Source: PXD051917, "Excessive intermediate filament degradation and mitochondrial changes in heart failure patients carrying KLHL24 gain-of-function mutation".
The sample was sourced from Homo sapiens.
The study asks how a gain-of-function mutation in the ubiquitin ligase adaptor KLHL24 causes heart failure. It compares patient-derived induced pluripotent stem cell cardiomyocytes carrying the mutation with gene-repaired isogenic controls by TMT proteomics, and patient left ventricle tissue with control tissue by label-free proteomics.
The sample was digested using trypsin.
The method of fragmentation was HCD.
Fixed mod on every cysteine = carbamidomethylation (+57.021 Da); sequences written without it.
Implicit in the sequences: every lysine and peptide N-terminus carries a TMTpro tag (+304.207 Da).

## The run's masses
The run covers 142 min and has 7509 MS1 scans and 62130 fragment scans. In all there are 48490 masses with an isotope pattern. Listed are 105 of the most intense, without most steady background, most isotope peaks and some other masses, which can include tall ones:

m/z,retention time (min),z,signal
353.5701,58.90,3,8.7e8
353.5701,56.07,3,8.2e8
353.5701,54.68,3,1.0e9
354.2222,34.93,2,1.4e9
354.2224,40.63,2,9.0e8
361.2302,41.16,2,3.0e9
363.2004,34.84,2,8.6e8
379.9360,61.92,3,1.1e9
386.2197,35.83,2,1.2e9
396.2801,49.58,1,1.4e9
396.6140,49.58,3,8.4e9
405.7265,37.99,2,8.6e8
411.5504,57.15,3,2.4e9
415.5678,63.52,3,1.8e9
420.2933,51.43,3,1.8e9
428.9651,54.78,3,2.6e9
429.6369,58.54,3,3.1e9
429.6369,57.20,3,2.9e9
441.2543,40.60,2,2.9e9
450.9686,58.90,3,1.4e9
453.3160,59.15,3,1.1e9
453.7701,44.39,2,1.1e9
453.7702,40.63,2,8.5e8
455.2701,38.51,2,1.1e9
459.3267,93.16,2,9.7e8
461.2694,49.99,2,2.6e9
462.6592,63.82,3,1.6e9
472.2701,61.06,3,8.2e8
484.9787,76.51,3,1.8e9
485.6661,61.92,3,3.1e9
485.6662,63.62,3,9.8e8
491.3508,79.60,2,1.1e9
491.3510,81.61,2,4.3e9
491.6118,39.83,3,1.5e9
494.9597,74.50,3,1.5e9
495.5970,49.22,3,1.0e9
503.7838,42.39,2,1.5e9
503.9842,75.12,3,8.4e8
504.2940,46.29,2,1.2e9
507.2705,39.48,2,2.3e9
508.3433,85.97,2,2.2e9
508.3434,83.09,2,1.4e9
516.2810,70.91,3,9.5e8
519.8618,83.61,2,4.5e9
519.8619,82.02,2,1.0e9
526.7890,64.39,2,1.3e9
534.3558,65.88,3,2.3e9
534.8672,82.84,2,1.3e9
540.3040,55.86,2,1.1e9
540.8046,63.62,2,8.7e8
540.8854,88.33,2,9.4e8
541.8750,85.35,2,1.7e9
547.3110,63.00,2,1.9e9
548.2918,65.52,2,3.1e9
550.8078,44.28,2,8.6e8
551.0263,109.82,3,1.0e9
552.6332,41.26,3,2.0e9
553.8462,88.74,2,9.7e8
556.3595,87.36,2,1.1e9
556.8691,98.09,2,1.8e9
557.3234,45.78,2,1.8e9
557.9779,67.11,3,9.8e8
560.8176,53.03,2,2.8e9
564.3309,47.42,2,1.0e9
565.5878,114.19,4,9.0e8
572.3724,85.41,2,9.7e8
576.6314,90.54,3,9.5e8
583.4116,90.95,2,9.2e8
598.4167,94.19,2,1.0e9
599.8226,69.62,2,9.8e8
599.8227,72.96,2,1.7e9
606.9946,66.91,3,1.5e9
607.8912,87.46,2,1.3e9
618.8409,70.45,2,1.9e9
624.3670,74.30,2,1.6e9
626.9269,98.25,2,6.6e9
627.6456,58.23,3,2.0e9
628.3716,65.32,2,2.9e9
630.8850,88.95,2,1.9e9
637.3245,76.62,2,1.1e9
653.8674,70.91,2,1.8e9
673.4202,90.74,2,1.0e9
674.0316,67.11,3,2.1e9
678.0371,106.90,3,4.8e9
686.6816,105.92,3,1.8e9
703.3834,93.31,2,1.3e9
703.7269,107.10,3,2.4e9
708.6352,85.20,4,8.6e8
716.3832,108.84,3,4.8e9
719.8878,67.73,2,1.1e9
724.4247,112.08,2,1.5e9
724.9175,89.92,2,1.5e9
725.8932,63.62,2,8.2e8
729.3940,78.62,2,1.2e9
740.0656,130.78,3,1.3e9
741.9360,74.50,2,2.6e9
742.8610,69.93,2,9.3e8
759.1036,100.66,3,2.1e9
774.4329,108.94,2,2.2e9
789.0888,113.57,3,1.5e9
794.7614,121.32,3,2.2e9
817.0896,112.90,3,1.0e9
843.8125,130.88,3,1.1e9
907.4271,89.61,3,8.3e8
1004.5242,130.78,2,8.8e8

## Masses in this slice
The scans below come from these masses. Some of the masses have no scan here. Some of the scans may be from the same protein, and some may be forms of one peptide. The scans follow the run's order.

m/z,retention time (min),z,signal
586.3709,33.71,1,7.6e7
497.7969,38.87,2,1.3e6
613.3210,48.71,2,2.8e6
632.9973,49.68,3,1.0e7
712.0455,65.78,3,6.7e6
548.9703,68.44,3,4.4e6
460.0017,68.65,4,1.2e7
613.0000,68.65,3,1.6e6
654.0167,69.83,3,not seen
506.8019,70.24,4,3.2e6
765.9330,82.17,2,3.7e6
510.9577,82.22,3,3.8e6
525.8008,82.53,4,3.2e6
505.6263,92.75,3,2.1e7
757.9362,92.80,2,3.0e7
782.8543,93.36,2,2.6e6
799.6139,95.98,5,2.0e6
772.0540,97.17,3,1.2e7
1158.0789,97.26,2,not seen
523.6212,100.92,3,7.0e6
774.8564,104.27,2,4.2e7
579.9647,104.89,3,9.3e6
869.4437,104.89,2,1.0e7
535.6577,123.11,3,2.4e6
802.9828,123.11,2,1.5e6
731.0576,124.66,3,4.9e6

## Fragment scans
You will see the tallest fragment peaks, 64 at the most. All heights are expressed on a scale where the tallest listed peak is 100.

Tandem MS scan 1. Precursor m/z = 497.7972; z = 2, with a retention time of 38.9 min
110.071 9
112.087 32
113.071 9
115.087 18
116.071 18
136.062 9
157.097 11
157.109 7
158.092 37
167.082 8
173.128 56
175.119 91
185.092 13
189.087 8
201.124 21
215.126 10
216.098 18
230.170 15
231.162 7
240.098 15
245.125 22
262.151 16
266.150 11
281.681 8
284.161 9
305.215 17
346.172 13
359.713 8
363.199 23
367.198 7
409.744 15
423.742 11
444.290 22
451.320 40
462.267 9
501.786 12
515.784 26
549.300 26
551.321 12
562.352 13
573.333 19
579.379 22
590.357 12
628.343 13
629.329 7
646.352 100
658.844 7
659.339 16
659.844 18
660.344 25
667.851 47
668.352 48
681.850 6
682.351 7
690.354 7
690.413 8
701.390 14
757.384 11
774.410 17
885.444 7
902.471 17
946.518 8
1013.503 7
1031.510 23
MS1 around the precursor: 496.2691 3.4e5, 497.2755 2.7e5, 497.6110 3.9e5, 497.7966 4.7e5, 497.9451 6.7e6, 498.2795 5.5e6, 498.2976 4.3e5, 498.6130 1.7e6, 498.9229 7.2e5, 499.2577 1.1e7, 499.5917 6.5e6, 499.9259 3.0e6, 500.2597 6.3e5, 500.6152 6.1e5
Top candidate: no peptide assigned
Some peaks fit a peptide that may have been co-isolated: REQQPSVTSR [z=3] - 175.119 = y1, 262.151 = y2, 363.199 = y3, 462.267 = y4, 549.300 = y5, 590.357 = b2, 646.352 = y6, 774.410 = y7, 902.471 = y8, 1031.510 = y9

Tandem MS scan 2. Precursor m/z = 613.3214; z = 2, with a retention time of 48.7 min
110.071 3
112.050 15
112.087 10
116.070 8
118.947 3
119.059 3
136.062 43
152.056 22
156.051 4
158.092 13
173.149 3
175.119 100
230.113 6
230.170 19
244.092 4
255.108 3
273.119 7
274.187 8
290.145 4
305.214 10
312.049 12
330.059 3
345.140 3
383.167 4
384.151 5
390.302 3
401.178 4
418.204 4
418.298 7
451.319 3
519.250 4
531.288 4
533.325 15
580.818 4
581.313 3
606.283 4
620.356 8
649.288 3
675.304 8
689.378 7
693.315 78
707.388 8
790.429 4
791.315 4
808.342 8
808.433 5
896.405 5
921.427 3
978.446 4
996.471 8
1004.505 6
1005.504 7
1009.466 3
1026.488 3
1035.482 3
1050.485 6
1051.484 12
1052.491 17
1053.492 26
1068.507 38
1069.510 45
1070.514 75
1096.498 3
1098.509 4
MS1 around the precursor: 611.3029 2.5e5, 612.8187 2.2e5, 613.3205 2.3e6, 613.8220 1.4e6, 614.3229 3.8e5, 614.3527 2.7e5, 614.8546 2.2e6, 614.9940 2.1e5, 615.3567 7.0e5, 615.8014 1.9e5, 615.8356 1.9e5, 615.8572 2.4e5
Top candidate: LDSSTQDR [99%]
From: Bromodomain-containing protein 7 (BRD7, Q9NPI1)
Interpreted peaks: 175.119 = y1, 693.315 = y6, 533.325 = b2, 158.092 = y1-NH3, 305.214 = intact tag, 112.087 = imm(R-NH3), 808.342 = y7, 620.356 = b3, 707.388 = b4, 675.304 = y6-H2O, 418.298 = b1, 273.119 = y2-NH3, 689.378 = b4-H2O, 808.433 = b5, 290.145 = y2, 606.283 = y5, 791.315 = y7-NH3, 519.250 = y4, 790.429 = b5-H2O, 418.204 = y3, 401.178 = y3-NH3, 390.302 = a1, 345.140 = internal TQD

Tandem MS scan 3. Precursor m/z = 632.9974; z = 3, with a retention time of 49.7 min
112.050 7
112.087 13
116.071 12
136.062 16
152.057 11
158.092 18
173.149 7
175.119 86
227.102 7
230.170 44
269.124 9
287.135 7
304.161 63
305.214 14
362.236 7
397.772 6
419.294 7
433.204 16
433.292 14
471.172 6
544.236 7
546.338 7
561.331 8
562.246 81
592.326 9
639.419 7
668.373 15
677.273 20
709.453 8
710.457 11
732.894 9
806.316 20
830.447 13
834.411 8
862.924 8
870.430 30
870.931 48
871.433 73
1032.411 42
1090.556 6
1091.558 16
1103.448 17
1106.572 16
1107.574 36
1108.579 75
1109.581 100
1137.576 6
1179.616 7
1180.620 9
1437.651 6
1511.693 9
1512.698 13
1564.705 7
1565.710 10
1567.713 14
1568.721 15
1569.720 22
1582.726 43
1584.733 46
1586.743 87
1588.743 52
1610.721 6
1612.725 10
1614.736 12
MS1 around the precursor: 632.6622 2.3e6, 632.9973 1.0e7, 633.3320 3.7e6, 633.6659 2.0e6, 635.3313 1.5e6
Top candidate: GKAPEEDEEER [99%]
From: Mitochondrial inner membrane m-AAA protease component paraplegin (SPG7, Q9UQ90)
Interpreted peaks: 175.119 = y1, 562.246 = y4, 304.161 = y2, 1032.411 = y8, 806.316 = y6, 677.273 = y5, 158.092 = y1-NH3, 1103.448 = y9, 433.204 = y3, 668.373 = b7 2+, 305.214 = intact tag, 433.292 = b3 2+, 112.087 = imm(R-NH3), 732.894 = b8 2+, 546.338 = b5 2+, 287.135 = y2-NH3, 362.236 = b1, 544.236 = y4-H2O, 471.172 = internal PEED, 397.772 = b2 2+

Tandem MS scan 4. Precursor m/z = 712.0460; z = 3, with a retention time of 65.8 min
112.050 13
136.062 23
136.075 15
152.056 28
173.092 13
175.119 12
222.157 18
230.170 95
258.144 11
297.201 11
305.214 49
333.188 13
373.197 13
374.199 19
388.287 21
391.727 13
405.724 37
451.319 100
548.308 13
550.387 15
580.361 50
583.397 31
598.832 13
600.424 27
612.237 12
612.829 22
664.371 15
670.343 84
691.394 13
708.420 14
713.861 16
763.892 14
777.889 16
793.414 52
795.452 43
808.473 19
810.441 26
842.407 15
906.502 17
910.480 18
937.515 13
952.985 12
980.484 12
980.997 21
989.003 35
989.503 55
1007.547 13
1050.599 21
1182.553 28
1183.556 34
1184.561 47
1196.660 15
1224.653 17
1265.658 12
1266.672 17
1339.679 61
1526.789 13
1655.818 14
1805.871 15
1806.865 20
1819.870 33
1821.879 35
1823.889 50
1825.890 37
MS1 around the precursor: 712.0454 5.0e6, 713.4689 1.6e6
Top candidate: GRYEITAEDSQEK [99%]
From: Phosphorylated adapter RNA export protein (PHAX, Q9H814)
Interpreted peaks: 451.319 = y1, 670.343 = b9 2+, 1339.679 = b9, 793.414 = b4-NH3, 580.361 = y2, 305.214 = intact tag, 795.452 = y4, 405.724 = b4 2+, 810.441 = b4, 612.829 = b8 2+, 910.480 = y5, 906.502 = b5-NH3, 1224.653 = b8, 713.861 = b10 2+, 777.889 = b11 2+, 136.075 = imm(Y), 842.407 = b12 2+, 664.371 = b3-NH3, 1196.660 = a8, 708.420 = y3, 548.308 = b7 2+, 691.394 = y3-NH3, 1007.547 = b6-NH3

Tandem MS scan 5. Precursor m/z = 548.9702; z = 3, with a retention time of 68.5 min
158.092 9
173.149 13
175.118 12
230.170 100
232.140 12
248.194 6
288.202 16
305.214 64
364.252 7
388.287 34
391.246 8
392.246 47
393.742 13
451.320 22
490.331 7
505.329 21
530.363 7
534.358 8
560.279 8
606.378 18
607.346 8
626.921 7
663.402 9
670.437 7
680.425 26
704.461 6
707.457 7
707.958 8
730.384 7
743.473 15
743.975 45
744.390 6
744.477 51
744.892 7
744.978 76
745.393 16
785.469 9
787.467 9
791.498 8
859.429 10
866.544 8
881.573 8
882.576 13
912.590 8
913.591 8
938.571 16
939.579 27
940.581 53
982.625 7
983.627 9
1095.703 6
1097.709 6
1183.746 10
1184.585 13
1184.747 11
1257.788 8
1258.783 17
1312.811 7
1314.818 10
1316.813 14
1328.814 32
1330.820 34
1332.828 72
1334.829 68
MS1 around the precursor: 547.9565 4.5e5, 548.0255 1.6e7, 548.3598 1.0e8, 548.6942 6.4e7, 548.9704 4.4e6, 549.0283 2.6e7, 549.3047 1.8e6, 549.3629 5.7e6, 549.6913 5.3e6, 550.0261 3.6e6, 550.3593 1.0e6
Top candidate: RPLDEAVAGAEGR [90%]
From: Protein DENND6A (DENND6A, Q8IWF6)
Interpreted peaks: 305.214 = intact tag, 1184.585 = y12, 393.742 = b4 2+, 232.140 = y2, 175.118 = y1, 859.429 = y9, 158.092 = y1-NH3, 560.279 = y6, 607.346 = b9 2+, 730.384 = y8

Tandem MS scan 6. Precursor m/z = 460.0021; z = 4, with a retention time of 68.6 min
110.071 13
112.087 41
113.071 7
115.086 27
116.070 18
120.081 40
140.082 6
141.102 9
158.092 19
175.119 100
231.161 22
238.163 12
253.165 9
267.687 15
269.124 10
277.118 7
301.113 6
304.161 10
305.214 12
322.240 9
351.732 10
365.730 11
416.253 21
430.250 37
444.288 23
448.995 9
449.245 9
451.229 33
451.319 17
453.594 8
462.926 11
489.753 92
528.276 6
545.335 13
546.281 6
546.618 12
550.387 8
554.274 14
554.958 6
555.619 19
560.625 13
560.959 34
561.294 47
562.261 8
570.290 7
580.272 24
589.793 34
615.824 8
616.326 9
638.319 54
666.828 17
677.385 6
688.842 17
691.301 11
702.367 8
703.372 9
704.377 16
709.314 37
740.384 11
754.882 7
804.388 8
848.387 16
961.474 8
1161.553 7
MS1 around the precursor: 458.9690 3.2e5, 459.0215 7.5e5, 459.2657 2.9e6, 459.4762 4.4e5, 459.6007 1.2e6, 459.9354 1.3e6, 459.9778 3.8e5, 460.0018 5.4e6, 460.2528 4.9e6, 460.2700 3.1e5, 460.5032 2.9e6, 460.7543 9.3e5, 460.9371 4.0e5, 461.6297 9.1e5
Top candidate: RTPAEIREEFER [99%]
From: DnaJ homolog subfamily C member 11 (DNAJC11, Q9NVH1)
Interpreted peaks: 175.119 = y1, 489.753 = y7 2+, 638.319 = y10 2+, 112.087 = imm(R-NH3), 120.081 = imm(F), 709.314 = y5, 430.250 = b5 2+, 589.793 = y9 2+, 451.229 = y3, 580.272 = y4, 231.161 = b1 2+, 158.092 = y1-NH3, 688.842 = y11 2+, 848.387 = y6-NH3, 554.274 = y8 2+, 545.335 = b2-NH3, 305.214 = intact tag, 691.301 = y5-H2O, 365.730 = b4 2+, 462.926 = b9 3+, 304.161 = y2, 562.261 = y4-H2O, 961.474 = y7-NH3, 277.118 = internal EF, 1161.553 = y9-NH3, 554.958 = b11 3+, 528.276 = internal EIRE

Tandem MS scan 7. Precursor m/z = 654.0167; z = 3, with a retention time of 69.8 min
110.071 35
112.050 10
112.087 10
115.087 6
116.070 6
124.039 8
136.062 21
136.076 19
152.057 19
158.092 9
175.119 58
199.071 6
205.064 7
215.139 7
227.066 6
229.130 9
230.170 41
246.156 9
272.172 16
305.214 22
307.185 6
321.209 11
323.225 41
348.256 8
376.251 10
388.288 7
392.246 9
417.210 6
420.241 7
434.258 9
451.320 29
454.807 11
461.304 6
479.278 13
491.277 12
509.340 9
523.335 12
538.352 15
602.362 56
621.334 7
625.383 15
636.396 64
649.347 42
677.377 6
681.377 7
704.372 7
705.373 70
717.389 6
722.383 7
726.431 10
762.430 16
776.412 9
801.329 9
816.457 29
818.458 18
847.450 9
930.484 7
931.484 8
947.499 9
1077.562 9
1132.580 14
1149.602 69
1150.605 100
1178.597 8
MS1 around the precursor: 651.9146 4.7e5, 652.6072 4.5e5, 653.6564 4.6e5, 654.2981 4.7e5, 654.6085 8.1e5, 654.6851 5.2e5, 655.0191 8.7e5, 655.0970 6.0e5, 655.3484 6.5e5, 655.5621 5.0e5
Top candidate: SSPELEDTATSSK [99%]
From: Proliferation marker protein Ki-67 (MKI67, P46013)
Interpreted peaks: 705.373 = b4, 451.320 = y1, 305.214 = intact tag, 818.458 = b5, 538.352 = y2, 625.383 = y3, 479.278 = b2, 726.431 = y4, 947.499 = b6, 392.246 = b1, 677.377 = a4

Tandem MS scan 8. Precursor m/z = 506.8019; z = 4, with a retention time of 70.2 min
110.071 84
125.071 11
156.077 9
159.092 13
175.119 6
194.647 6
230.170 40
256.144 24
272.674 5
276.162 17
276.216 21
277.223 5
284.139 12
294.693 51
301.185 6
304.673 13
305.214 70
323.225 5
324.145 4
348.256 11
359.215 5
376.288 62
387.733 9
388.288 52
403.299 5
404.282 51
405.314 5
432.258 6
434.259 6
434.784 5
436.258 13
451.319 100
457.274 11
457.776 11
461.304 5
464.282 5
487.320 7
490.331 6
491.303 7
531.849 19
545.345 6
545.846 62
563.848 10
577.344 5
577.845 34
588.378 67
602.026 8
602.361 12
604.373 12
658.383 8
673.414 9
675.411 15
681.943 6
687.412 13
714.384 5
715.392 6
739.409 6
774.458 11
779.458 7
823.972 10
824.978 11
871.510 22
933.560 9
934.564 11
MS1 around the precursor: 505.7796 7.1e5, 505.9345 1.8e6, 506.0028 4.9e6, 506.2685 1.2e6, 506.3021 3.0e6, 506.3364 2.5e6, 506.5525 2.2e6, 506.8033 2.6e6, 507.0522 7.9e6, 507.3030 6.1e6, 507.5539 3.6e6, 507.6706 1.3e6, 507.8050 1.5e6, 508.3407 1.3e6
Top candidate: unassigned

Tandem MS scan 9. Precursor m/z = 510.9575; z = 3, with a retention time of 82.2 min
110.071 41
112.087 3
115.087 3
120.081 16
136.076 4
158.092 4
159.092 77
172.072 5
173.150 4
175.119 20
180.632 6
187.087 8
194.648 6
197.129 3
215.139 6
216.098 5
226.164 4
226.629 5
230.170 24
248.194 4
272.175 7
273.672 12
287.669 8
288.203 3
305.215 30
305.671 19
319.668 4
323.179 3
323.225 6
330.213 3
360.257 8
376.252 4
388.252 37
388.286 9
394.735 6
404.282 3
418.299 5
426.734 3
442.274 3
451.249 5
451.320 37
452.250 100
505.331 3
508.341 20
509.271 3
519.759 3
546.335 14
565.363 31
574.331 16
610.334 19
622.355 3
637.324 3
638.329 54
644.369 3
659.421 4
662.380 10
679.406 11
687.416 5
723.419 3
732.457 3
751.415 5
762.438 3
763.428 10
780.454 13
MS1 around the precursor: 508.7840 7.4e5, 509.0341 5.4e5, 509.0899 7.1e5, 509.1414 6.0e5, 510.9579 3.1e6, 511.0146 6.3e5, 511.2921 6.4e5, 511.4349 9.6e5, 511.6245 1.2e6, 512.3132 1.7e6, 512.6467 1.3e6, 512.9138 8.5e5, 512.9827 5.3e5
Top candidate: M(+15.99)WITNGGK [99%]
From: Medium-chain specific acyl-CoA dehydrogenase, mitochondrial (ACADM, P11310)
Interpreted peaks: 452.250 = b1, 159.092 = imm(W), 638.329 = b2, 451.320 = y1, 565.363 = y3, 305.215 = intact tag, 508.341 = y2, 610.334 = a2, 574.331 = b2-CH4SO, 780.454 = y5, 679.406 = y4, 763.428 = y5-NH3, 662.380 = y4-NH3, 215.139 = internal IT, 216.098 = internal TN, 751.415 = b3, 172.072 = internal NG, 687.416 = b3-CH4SO, 226.164 = y1 2+, 723.419 = a3, 197.129 = internal IT-H2O, 762.438 = y5-H2O

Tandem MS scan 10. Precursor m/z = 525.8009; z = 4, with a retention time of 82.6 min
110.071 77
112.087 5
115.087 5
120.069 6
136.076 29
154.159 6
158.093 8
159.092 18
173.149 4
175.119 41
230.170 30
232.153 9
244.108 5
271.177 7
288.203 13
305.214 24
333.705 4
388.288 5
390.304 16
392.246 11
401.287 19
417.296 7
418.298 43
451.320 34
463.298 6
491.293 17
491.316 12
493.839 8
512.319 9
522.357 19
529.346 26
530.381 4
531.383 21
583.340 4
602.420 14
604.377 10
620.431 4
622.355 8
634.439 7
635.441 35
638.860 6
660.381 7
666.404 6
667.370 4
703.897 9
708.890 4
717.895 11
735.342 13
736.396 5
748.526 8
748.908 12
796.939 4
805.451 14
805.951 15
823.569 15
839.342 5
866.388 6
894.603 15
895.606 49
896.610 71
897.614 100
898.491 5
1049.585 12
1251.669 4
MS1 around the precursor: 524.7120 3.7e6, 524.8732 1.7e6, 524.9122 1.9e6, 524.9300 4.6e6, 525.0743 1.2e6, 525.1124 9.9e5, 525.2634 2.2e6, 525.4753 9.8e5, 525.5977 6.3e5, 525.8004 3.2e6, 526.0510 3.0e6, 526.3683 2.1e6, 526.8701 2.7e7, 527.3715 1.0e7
Top candidate: WLYQRPQASHQLLR [99%]
From: Uroporphyrinogen decarboxylase (UROD, P06132)
Interpreted peaks: 110.071 = imm(H), 175.119 = y1, 136.076 = imm(Y), 529.346 = y4, 305.214 = intact tag, 401.287 = y3, 159.092 = imm(W), 491.293 = b1, 805.951 = y13 2+ isotope, 805.451 = y13 2+, 288.203 = y2, 748.908 = y12 2+, 1049.585 = y9, 717.895 = b9 2+, 604.377 = b2, 512.319 = y4-NH3, 158.093 = y1-NH3, 271.177 = y2-NH3, 463.298 = a1, 666.404 = y5, 638.860 = b7 2+, 112.087 = imm(R-NH3), 796.939 = y13-NH3 2+, 708.890 = b9-H2O 2+, 333.705 = y5 2+, 667.370 = y11 2+

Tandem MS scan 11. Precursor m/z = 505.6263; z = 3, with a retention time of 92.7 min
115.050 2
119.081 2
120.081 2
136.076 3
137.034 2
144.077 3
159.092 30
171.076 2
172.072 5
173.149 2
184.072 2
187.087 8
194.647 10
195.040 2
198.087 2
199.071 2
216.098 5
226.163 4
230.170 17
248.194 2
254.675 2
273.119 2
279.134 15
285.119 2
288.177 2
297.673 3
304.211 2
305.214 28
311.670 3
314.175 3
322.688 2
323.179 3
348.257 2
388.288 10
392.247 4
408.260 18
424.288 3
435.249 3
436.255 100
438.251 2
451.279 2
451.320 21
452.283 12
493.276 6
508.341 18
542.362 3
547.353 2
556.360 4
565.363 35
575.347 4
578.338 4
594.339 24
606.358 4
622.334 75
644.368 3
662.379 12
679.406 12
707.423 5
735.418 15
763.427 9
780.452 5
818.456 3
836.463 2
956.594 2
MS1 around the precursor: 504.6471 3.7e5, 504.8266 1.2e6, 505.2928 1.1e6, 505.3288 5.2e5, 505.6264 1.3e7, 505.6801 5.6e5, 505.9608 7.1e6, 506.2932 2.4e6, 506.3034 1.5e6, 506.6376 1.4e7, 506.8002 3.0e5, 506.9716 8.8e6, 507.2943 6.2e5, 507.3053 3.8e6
Compared with scan 9, the neutral mass is about 15.99 Da lighter. Recurring here: scan 9's y1, y1 2+, y2, y3, y4 and y5. Moved by the same mass: scan 9's b1 to 436.255, b2 to 622.334, b3 to 735.418.
Top candidate: MWITNGGK [99%]
From: Medium-chain specific acyl-CoA dehydrogenase, mitochondrial (ACADM, P11310)
Interpreted peaks: 436.255 = b1, 622.334 = b2, 565.363 = y3, 159.092 = imm(W), 305.214 = intact tag, 594.339 = a2, 451.320 = y1, 508.341 = y2, 408.260 = a1, 735.418 = b3, 679.406 = y4, 662.379 = y4-NH3, 763.427 = y5-NH3, 707.423 = a3, 172.072 = internal NG, 780.452 = y5, 216.098 = internal TN, 226.163 = y1 2+, 818.456 = b4-H2O, 144.077 = internal NG-CO, 547.353 = y3-H2O, 254.675 = y2 2+, 836.463 = b4, 273.119 = internal TNG, 115.050 = internal GG, 198.087 = internal TN-H2O

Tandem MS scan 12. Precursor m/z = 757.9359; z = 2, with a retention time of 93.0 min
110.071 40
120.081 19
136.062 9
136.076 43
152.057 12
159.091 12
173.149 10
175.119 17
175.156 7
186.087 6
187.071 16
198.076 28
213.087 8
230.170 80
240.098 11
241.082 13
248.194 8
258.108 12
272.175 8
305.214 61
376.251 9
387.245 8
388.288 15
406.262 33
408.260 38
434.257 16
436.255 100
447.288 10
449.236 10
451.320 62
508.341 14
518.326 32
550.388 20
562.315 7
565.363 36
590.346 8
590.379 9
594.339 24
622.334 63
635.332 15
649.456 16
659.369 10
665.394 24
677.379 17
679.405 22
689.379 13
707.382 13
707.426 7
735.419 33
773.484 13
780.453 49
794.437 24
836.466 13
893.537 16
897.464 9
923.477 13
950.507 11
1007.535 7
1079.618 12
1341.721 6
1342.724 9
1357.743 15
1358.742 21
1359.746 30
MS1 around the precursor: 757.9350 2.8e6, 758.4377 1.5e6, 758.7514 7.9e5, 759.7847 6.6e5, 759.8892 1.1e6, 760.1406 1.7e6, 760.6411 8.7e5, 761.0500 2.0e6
The same neutral mass as scan 11, in a different charge state and at about the same time. Shared peaks include scan 11's b2, b3, b4, y1, y2, y3, y4 and y5.
Top candidate: MWITNGGK [99%]
From: Medium-chain specific acyl-CoA dehydrogenase, mitochondrial (ACADM, P11310)
Interpreted peaks: 436.255 = b1, 622.334 = b2, 451.320 = y1, 305.214 = intact tag, 780.453 = y5, 408.260 = a1, 565.363 = y3, 735.419 = b3, 594.339 = a2, 679.405 = y4, 893.537 = y6, 508.341 = y2, 836.466 = b4, 1079.618 = y7, 159.091 = imm(W), 950.507 = b5, 707.426 = a3, 1007.535 = b6

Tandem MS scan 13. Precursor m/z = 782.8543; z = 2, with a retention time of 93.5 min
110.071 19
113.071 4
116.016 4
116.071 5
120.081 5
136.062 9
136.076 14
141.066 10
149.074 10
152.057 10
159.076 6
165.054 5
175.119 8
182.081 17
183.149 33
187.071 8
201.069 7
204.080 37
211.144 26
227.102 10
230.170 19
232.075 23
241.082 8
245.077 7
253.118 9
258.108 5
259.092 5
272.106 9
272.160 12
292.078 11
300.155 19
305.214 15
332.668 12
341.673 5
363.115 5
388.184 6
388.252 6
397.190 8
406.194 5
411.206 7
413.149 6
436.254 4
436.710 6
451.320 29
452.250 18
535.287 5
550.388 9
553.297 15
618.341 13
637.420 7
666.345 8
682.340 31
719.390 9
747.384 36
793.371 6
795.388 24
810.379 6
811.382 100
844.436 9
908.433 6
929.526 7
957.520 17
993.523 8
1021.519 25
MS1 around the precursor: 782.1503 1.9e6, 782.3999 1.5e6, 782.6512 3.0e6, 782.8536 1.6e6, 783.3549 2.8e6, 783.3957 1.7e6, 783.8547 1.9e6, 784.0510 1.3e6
Top candidate: M(+15.99)TEEPLMCAY [99%]
From: Medium-chain specific acyl-CoA dehydrogenase, mitochondrial (ACADM, P11310)
Interpreted peaks: 811.382 = b4, 747.384 = b4-CH4SO, 682.340 = b3, 1021.519 = b6, 452.250 = b1, 957.520 = b6-CH4SO, 182.081 = y1, 553.297 = b2, 305.214 = intact tag, 136.076 = imm(Y), 618.341 = b3-CH4SO, 844.436 = b5-CH4SO, 253.118 = y2, 993.523 = a6, 413.149 = y3, 908.433 = b5, 793.371 = b4-H2O, 363.115 = internal MCA, 535.287 = b2-H2O

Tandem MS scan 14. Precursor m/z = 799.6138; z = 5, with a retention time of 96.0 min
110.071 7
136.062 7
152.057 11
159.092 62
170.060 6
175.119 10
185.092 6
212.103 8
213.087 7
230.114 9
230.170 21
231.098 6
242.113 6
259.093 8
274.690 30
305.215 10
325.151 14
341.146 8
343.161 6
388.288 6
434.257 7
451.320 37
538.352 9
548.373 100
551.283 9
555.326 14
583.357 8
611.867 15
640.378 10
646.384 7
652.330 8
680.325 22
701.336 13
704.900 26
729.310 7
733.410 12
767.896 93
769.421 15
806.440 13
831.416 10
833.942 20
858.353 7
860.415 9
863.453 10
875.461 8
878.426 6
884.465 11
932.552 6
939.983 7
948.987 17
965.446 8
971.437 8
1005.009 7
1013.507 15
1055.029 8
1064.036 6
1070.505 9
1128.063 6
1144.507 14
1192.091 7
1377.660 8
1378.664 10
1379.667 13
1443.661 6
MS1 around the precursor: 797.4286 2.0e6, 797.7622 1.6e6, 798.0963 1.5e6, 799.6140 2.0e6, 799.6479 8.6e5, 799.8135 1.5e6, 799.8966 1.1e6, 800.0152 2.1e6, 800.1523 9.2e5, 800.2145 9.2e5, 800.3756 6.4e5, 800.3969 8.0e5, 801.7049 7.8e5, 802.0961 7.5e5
Top candidate: EKQDLGEEETEETQQPPLGGEEPTWPK [99%]
From: Mitochondrial inner membrane m-AAA protease component paraplegin (SPG7, Q9UQ90)
Interpreted peaks: 548.373 = y2, 159.092 = imm(W), 451.320 = y1, 274.690 = y2 2+, 704.900 = b7 2+, 833.942 = b9 2+, 948.987 = b11 2+, 611.867 = b5 2+, 769.421 = b8 2+, 1013.507 = b12 2+, 555.326 = b4 2+, 806.440 = y12 2+, 884.465 = b10 2+, 305.215 = intact tag, 640.378 = b6 2+, 551.283 = internal PPLGGE, 230.114 = internal TQ, 1377.660 = y22-H2O 2+, 875.461 = b10-H2O 2+, 1055.029 = b13-H2O 2+, 259.093 = internal EE, 212.103 = internal TQ-H2O, 434.257 = b1, 939.983 = b11-H2O 2+, 1192.091 = b15 2+, 213.087 = internal ET-H2O, 1064.036 = b13 2+, 231.098 = internal ET, 1128.063 = b14 2+, 932.552 = y5

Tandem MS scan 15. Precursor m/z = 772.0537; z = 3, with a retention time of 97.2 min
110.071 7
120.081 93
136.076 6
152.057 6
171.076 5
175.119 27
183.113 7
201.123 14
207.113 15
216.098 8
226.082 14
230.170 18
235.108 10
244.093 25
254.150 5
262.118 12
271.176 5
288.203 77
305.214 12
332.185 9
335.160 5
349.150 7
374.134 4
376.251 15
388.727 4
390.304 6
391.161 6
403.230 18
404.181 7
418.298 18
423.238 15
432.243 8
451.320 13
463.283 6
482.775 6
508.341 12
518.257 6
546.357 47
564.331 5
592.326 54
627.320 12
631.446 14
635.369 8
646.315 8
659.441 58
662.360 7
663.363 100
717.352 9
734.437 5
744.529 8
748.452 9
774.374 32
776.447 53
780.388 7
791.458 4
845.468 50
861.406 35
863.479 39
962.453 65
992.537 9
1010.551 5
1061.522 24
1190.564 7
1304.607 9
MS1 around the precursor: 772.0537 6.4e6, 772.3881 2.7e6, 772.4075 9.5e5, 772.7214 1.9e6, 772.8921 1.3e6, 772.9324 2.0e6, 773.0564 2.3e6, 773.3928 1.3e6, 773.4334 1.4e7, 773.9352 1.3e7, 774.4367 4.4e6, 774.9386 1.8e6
Top candidate: ASEALSFNEVTSGAQDDLR [99%]
From: Mitochondrial inner membrane m-AAA protease component paraplegin (SPG7, Q9UQ90)
Interpreted peaks: 663.363 = b4, 120.081 = imm(F), 288.203 = y2, 962.453 = y9, 592.326 = b3, 776.447 = b5, 845.468 = b6-H2O, 863.479 = b6, 861.406 = y8, 774.374 = y7, 175.119 = y1, 244.093 = internal NE, 1061.522 = y10, 403.230 = y3, 207.113 = internal SF-CO, 376.251 = b1, 226.082 = internal NE-H2O, 201.123 = internal LS, 305.214 = intact tag, 262.118 = internal FN, 235.108 = internal SF, 717.352 = y6, 992.537 = b7-H2O, 1304.607 = y12, 748.452 = a5, 635.369 = a4, 646.315 = y5, 216.098 = internal SGA, 183.113 = internal LS-H2O, 349.150 = internal SFN, 1190.564 = y11, 463.283 = b2, 391.161 = internal FNE, 518.257 = y4, 1010.551 = b7, 564.331 = a3, 271.176 = y2-NH3

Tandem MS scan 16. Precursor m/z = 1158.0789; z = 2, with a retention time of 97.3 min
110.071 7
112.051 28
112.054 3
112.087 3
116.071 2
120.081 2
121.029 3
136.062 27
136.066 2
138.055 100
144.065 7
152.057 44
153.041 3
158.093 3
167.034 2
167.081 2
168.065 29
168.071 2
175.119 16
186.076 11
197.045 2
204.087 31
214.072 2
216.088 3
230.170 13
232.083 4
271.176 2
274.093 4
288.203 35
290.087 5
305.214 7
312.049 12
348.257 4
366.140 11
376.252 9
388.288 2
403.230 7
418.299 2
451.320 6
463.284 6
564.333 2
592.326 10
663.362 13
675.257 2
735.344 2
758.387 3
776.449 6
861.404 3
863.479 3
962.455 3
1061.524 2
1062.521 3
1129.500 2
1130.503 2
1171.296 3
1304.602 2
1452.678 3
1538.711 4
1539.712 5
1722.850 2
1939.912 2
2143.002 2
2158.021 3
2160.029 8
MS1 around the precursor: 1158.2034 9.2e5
Top candidate: ASEALSFNEVTSGAQDDLR as its M+1 isotope [99%]
From: Mitochondrial inner membrane m-AAA protease component paraplegin (SPG7, Q9UQ90)
Interpreted peaks: 288.203 = y2, 175.119 = y1, 663.362 = b4, 592.326 = b3, 376.252 = b1, 403.230 = y3, 305.214 = intact tag, 463.284 = b2, 776.449 = b5, 1539.712 = y14 isotope, 1538.711 = y14, 348.257 = a1, 158.093 = y1-NH3, 863.479 = b6, 962.455 = y9, 1062.521 = y10 isotope, 112.087 = imm(R-NH3), 861.404 = y8, 1061.524 = y10, 271.176 = y2-NH3, 120.081 = imm(F), 1304.602 = y12, 564.333 = a3

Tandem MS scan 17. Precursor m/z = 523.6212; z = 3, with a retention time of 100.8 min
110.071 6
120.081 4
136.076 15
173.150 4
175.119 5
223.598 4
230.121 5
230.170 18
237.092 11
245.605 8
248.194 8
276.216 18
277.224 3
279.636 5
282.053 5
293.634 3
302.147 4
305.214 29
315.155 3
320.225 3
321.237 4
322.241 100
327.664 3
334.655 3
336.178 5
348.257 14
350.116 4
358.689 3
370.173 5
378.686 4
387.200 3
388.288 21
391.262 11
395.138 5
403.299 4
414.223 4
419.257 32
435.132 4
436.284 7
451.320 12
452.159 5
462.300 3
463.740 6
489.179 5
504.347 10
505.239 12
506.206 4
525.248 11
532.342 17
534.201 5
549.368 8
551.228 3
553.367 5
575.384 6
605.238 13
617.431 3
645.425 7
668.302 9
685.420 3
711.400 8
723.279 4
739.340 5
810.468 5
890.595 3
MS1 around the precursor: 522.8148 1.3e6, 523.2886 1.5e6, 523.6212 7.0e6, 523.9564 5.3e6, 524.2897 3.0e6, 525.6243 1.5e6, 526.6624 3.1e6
Top candidate: no confident match

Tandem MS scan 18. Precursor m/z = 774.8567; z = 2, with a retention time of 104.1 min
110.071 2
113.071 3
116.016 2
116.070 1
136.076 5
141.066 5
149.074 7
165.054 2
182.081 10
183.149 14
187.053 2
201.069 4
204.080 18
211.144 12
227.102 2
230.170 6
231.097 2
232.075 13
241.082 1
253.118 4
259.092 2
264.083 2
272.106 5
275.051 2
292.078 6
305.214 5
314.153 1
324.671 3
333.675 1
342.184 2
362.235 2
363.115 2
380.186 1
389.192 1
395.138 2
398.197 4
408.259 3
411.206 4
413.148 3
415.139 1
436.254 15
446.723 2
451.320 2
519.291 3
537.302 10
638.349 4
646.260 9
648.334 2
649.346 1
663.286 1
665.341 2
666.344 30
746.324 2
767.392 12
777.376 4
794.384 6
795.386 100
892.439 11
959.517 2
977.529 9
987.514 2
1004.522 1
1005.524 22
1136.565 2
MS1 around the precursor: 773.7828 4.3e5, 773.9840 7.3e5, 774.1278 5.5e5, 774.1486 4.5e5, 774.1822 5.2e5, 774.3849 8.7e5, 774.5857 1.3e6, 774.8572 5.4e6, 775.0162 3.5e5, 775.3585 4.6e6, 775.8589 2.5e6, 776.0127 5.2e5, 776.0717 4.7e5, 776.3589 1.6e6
Compared with scan 13, the neutral mass is about 16.00 Da lighter. Recurring here: scan 13's y1, y2 and y3. Shifted by that mass: that scan's b1 to 436.254, b2 to 537.302, b3 to 666.344, b4 to 795.386, b5 to 892.439.
Top candidate: MTEEPLMCAY [99%]
From: Medium-chain specific acyl-CoA dehydrogenase, mitochondrial (ACADM, P11310)
Interpreted peaks: 795.386 = b4, 666.344 = b3, 1005.524 = b6, 204.080 = internal CA-CO, 436.254 = b1, 183.149 = internal PL-CO, 232.075 = internal CA, 767.392 = a4, 211.144 = internal PL, 892.439 = b5, 537.302 = b2, 182.081 = y1, 977.529 = a6, 292.078 = internal MC, 136.076 = imm(Y), 305.214 = intact tag, 638.349 = a3, 777.376 = b4-H2O, 253.118 = y2, 413.148 = y3, 408.259 = a1, 519.291 = b2-H2O, 987.514 = b6-H2O, 648.334 = b3-H2O, 264.083 = internal MC-CO, 1136.565 = b7, 363.115 = internal MCA, 342.184 = internal PLM, 395.138 = y3-H2O, 259.092 = internal EE, 227.102 = internal EP, 231.097 = internal TE, 241.082 = internal EE-H2O

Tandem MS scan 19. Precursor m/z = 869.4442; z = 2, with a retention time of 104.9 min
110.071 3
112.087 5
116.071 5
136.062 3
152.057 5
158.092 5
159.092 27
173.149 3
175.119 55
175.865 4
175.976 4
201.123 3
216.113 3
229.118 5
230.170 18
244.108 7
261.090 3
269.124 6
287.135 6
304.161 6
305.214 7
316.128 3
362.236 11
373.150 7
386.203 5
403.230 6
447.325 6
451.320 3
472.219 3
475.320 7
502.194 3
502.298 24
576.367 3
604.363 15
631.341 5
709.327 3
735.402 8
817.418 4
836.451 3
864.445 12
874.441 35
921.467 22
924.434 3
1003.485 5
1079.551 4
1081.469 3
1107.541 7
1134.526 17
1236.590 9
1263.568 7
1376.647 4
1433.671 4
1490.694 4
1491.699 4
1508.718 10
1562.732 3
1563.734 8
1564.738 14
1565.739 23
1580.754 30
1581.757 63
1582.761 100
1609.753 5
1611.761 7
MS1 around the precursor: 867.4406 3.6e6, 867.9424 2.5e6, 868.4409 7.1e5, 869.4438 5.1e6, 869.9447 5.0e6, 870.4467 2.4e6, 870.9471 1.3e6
Top candidate: GLEMEGWEVVER [99%]
From: DnaJ homolog subfamily C member 11 (DNAJC11, Q9NVH1)
Interpreted peaks: 175.119 = y1, 874.441 = y7, 159.092 = imm(W), 502.298 = y4, 921.467 = b6, 1134.526 = y9, 604.363 = b3, 864.445 = b5, 362.236 = b1, 1236.590 = b8, 735.402 = b4, 244.108 = internal GW, 1107.541 = b7, 475.320 = b2, 373.150 = internal EGW, 305.214 = intact tag, 1263.568 = y10, 287.135 = y2-NH3, 403.230 = y3, 304.161 = y2, 447.325 = a2, 158.092 = y1-NH3, 1003.485 = y8, 112.087 = imm(R-NH3), 631.341 = y5, 229.118 = internal EV, 386.203 = y3-NH3, 1079.551 = a7, 817.418 = y6, 1376.647 = y11, 201.123 = internal EV-CO, 316.128 = internal WE, 472.219 = internal GWEV, 576.367 = a3, 261.090 = internal EM, 502.194 = internal EGWE, 836.451 = a5, 216.113 = internal GW-CO

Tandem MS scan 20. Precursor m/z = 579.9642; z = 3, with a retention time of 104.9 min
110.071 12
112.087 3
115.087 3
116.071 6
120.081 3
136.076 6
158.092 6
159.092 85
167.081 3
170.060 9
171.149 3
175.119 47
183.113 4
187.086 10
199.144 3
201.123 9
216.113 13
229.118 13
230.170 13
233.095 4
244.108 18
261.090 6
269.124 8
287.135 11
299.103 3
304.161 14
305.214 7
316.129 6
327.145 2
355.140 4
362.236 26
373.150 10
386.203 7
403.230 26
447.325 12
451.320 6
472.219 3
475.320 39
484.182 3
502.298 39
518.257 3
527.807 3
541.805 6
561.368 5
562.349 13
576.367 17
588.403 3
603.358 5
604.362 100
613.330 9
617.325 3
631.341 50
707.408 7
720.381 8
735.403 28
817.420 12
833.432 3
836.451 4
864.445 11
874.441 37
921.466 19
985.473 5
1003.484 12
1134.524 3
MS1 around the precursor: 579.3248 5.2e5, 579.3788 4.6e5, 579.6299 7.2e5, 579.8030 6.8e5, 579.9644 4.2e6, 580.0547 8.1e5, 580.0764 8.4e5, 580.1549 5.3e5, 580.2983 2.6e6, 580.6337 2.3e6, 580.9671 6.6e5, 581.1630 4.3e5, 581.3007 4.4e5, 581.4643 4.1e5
The same neutral mass as scan 19, in a different charge state and at about the same time. Shared peaks include that scan's y2, y3, y4, y5, y6, y7, y8 and y9.
Top candidate: GLEMEGWEVVER [99%]
From: DnaJ homolog subfamily C member 11 (DNAJC11, Q9NVH1)
Interpreted peaks: 604.362 = b3, 159.092 = imm(W), 631.341 = y5, 175.119 = y1, 475.320 = b2, 502.298 = y4, 874.441 = y7, 735.403 = b4, 403.230 = y3, 362.236 = b1, 921.466 = b6, 244.108 = internal GW, 576.367 = a3, 304.161 = y2, 216.113 = internal GW-CO, 229.118 = internal EV, 817.420 = y6, 447.325 = a2, 1003.484 = y8, 287.135 = y2-NH3, 864.445 = b5, 373.150 = internal EGW, 613.330 = y5-H2O, 201.123 = internal EV-CO, 305.214 = intact tag, 386.203 = y3-NH3, 707.408 = a4, 158.092 = y1-NH3, 261.090 = internal EM, 316.129 = internal WE, 985.473 = y8-H2O, 233.095 = internal EM-CO, 836.451 = a5, 355.140 = internal EGW-H2O, 112.087 = imm(R-NH3), 171.149 = internal VV-CO, 472.219 = internal GWEV, 199.144 = internal VV, 1134.524 = y9

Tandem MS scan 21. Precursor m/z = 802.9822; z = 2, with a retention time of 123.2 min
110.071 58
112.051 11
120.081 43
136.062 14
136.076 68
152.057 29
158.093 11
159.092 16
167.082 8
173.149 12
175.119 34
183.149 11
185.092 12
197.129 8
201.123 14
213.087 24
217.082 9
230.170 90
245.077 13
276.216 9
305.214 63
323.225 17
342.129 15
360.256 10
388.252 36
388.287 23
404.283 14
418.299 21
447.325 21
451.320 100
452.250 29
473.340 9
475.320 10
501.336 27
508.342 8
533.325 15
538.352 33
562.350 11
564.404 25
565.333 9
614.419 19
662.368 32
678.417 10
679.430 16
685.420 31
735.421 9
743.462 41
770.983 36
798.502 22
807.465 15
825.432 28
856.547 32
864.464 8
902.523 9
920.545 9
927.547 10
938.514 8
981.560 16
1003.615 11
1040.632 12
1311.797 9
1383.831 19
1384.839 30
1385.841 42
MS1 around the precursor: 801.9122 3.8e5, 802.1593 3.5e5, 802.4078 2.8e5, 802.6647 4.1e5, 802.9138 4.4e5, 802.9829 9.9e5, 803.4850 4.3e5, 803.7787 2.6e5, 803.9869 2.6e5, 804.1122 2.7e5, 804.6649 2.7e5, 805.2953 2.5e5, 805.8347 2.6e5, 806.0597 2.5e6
Top candidate: M(+15.99)ILELFSK [99%]
From: Glutathione S-transferase omega-1 (GSTO1, P78417)
Interpreted peaks: 451.320 = y1, 305.214 = intact tag, 120.081 = imm(F), 743.462 = b4-CH4SO, 770.983 = p-CH4SO 2+, 538.352 = y2, 856.547 = b5-CH4SO, 685.420 = y3, 452.250 = b1, 501.336 = b2-CH4SO, 798.502 = y4, 614.419 = b3-CH4SO, 807.465 = b4, 1040.632 = y6, 1003.615 = b6-CH4SO, 927.547 = y5, 678.417 = b3, 920.545 = b5, 565.333 = b2

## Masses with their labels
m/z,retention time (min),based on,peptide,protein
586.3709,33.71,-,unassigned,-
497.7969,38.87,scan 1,unassigned,-
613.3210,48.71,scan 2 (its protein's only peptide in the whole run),LDSSTQDR,BRD7 (rests on one peptide)
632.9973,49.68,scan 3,GKAPEEDEEER,SPG7
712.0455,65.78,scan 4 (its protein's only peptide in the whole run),GRYEITAEDSQEK,PHAX (rests on one peptide)
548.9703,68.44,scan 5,RPLDEAVAGAEGR,DENND6A
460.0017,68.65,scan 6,RTPAEIREEFER,DNAJC11
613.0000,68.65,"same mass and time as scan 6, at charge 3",RTPAEIREEFER,DNAJC11
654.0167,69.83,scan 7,SSPELEDTATSSK,MKI67
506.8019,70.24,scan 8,unassigned,-
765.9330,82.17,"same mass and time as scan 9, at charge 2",M(+15.99)WITNGGK,ACADM
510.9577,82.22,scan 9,M(+15.99)WITNGGK,ACADM
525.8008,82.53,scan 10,WLYQRPQASHQLLR,UROD
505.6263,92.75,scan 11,MWITNGGK,ACADM
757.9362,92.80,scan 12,MWITNGGK,ACADM
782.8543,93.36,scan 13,M(+15.99)TEEPLMCAY,ACADM
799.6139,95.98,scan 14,EKQDLGEEETEETQQPPLGGEEPTWPK,SPG7
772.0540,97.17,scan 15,ASEALSFNEVTSGAQDDLR,SPG7
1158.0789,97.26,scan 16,ASEALSFNEVTSGAQDDLR as its M+1 isotope,SPG7
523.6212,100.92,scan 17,unassigned,-
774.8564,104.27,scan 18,MTEEPLMCAY,ACADM
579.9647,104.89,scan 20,GLEMEGWEVVER,DNAJC11
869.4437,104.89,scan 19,GLEMEGWEVVER,DNAJC11
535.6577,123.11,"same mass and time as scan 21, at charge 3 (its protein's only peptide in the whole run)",M(+15.99)ILELFSK,GSTO1 (rests on one peptide)
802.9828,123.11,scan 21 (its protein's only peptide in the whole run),M(+15.99)ILELFSK,GSTO1 (rests on one peptide)
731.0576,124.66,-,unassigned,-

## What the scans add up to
- Scans 3, 14, 15 and 16: 3 peptides of Mitochondrial inner membrane m-AAA protease component paraplegin (SPG7, Q9UQ90). These scans cover residues 118-128, 634-652 and 769-795 of its 795 residues.
- Scans 6, 19 and 20: 2 peptides of DnaJ homolog subfamily C member 11 (DNAJC11, Q9NVH1). These scans cover residues 85-96 and 98-109 of its 559 residues.
- Scans 9, 11, 12, 13 and 18: 2 peptides of Medium-chain specific acyl-CoA dehydrogenase, mitochondrial (ACADM, P11310). These scans cover residues 149-158 and 190-197 of its 421 residues.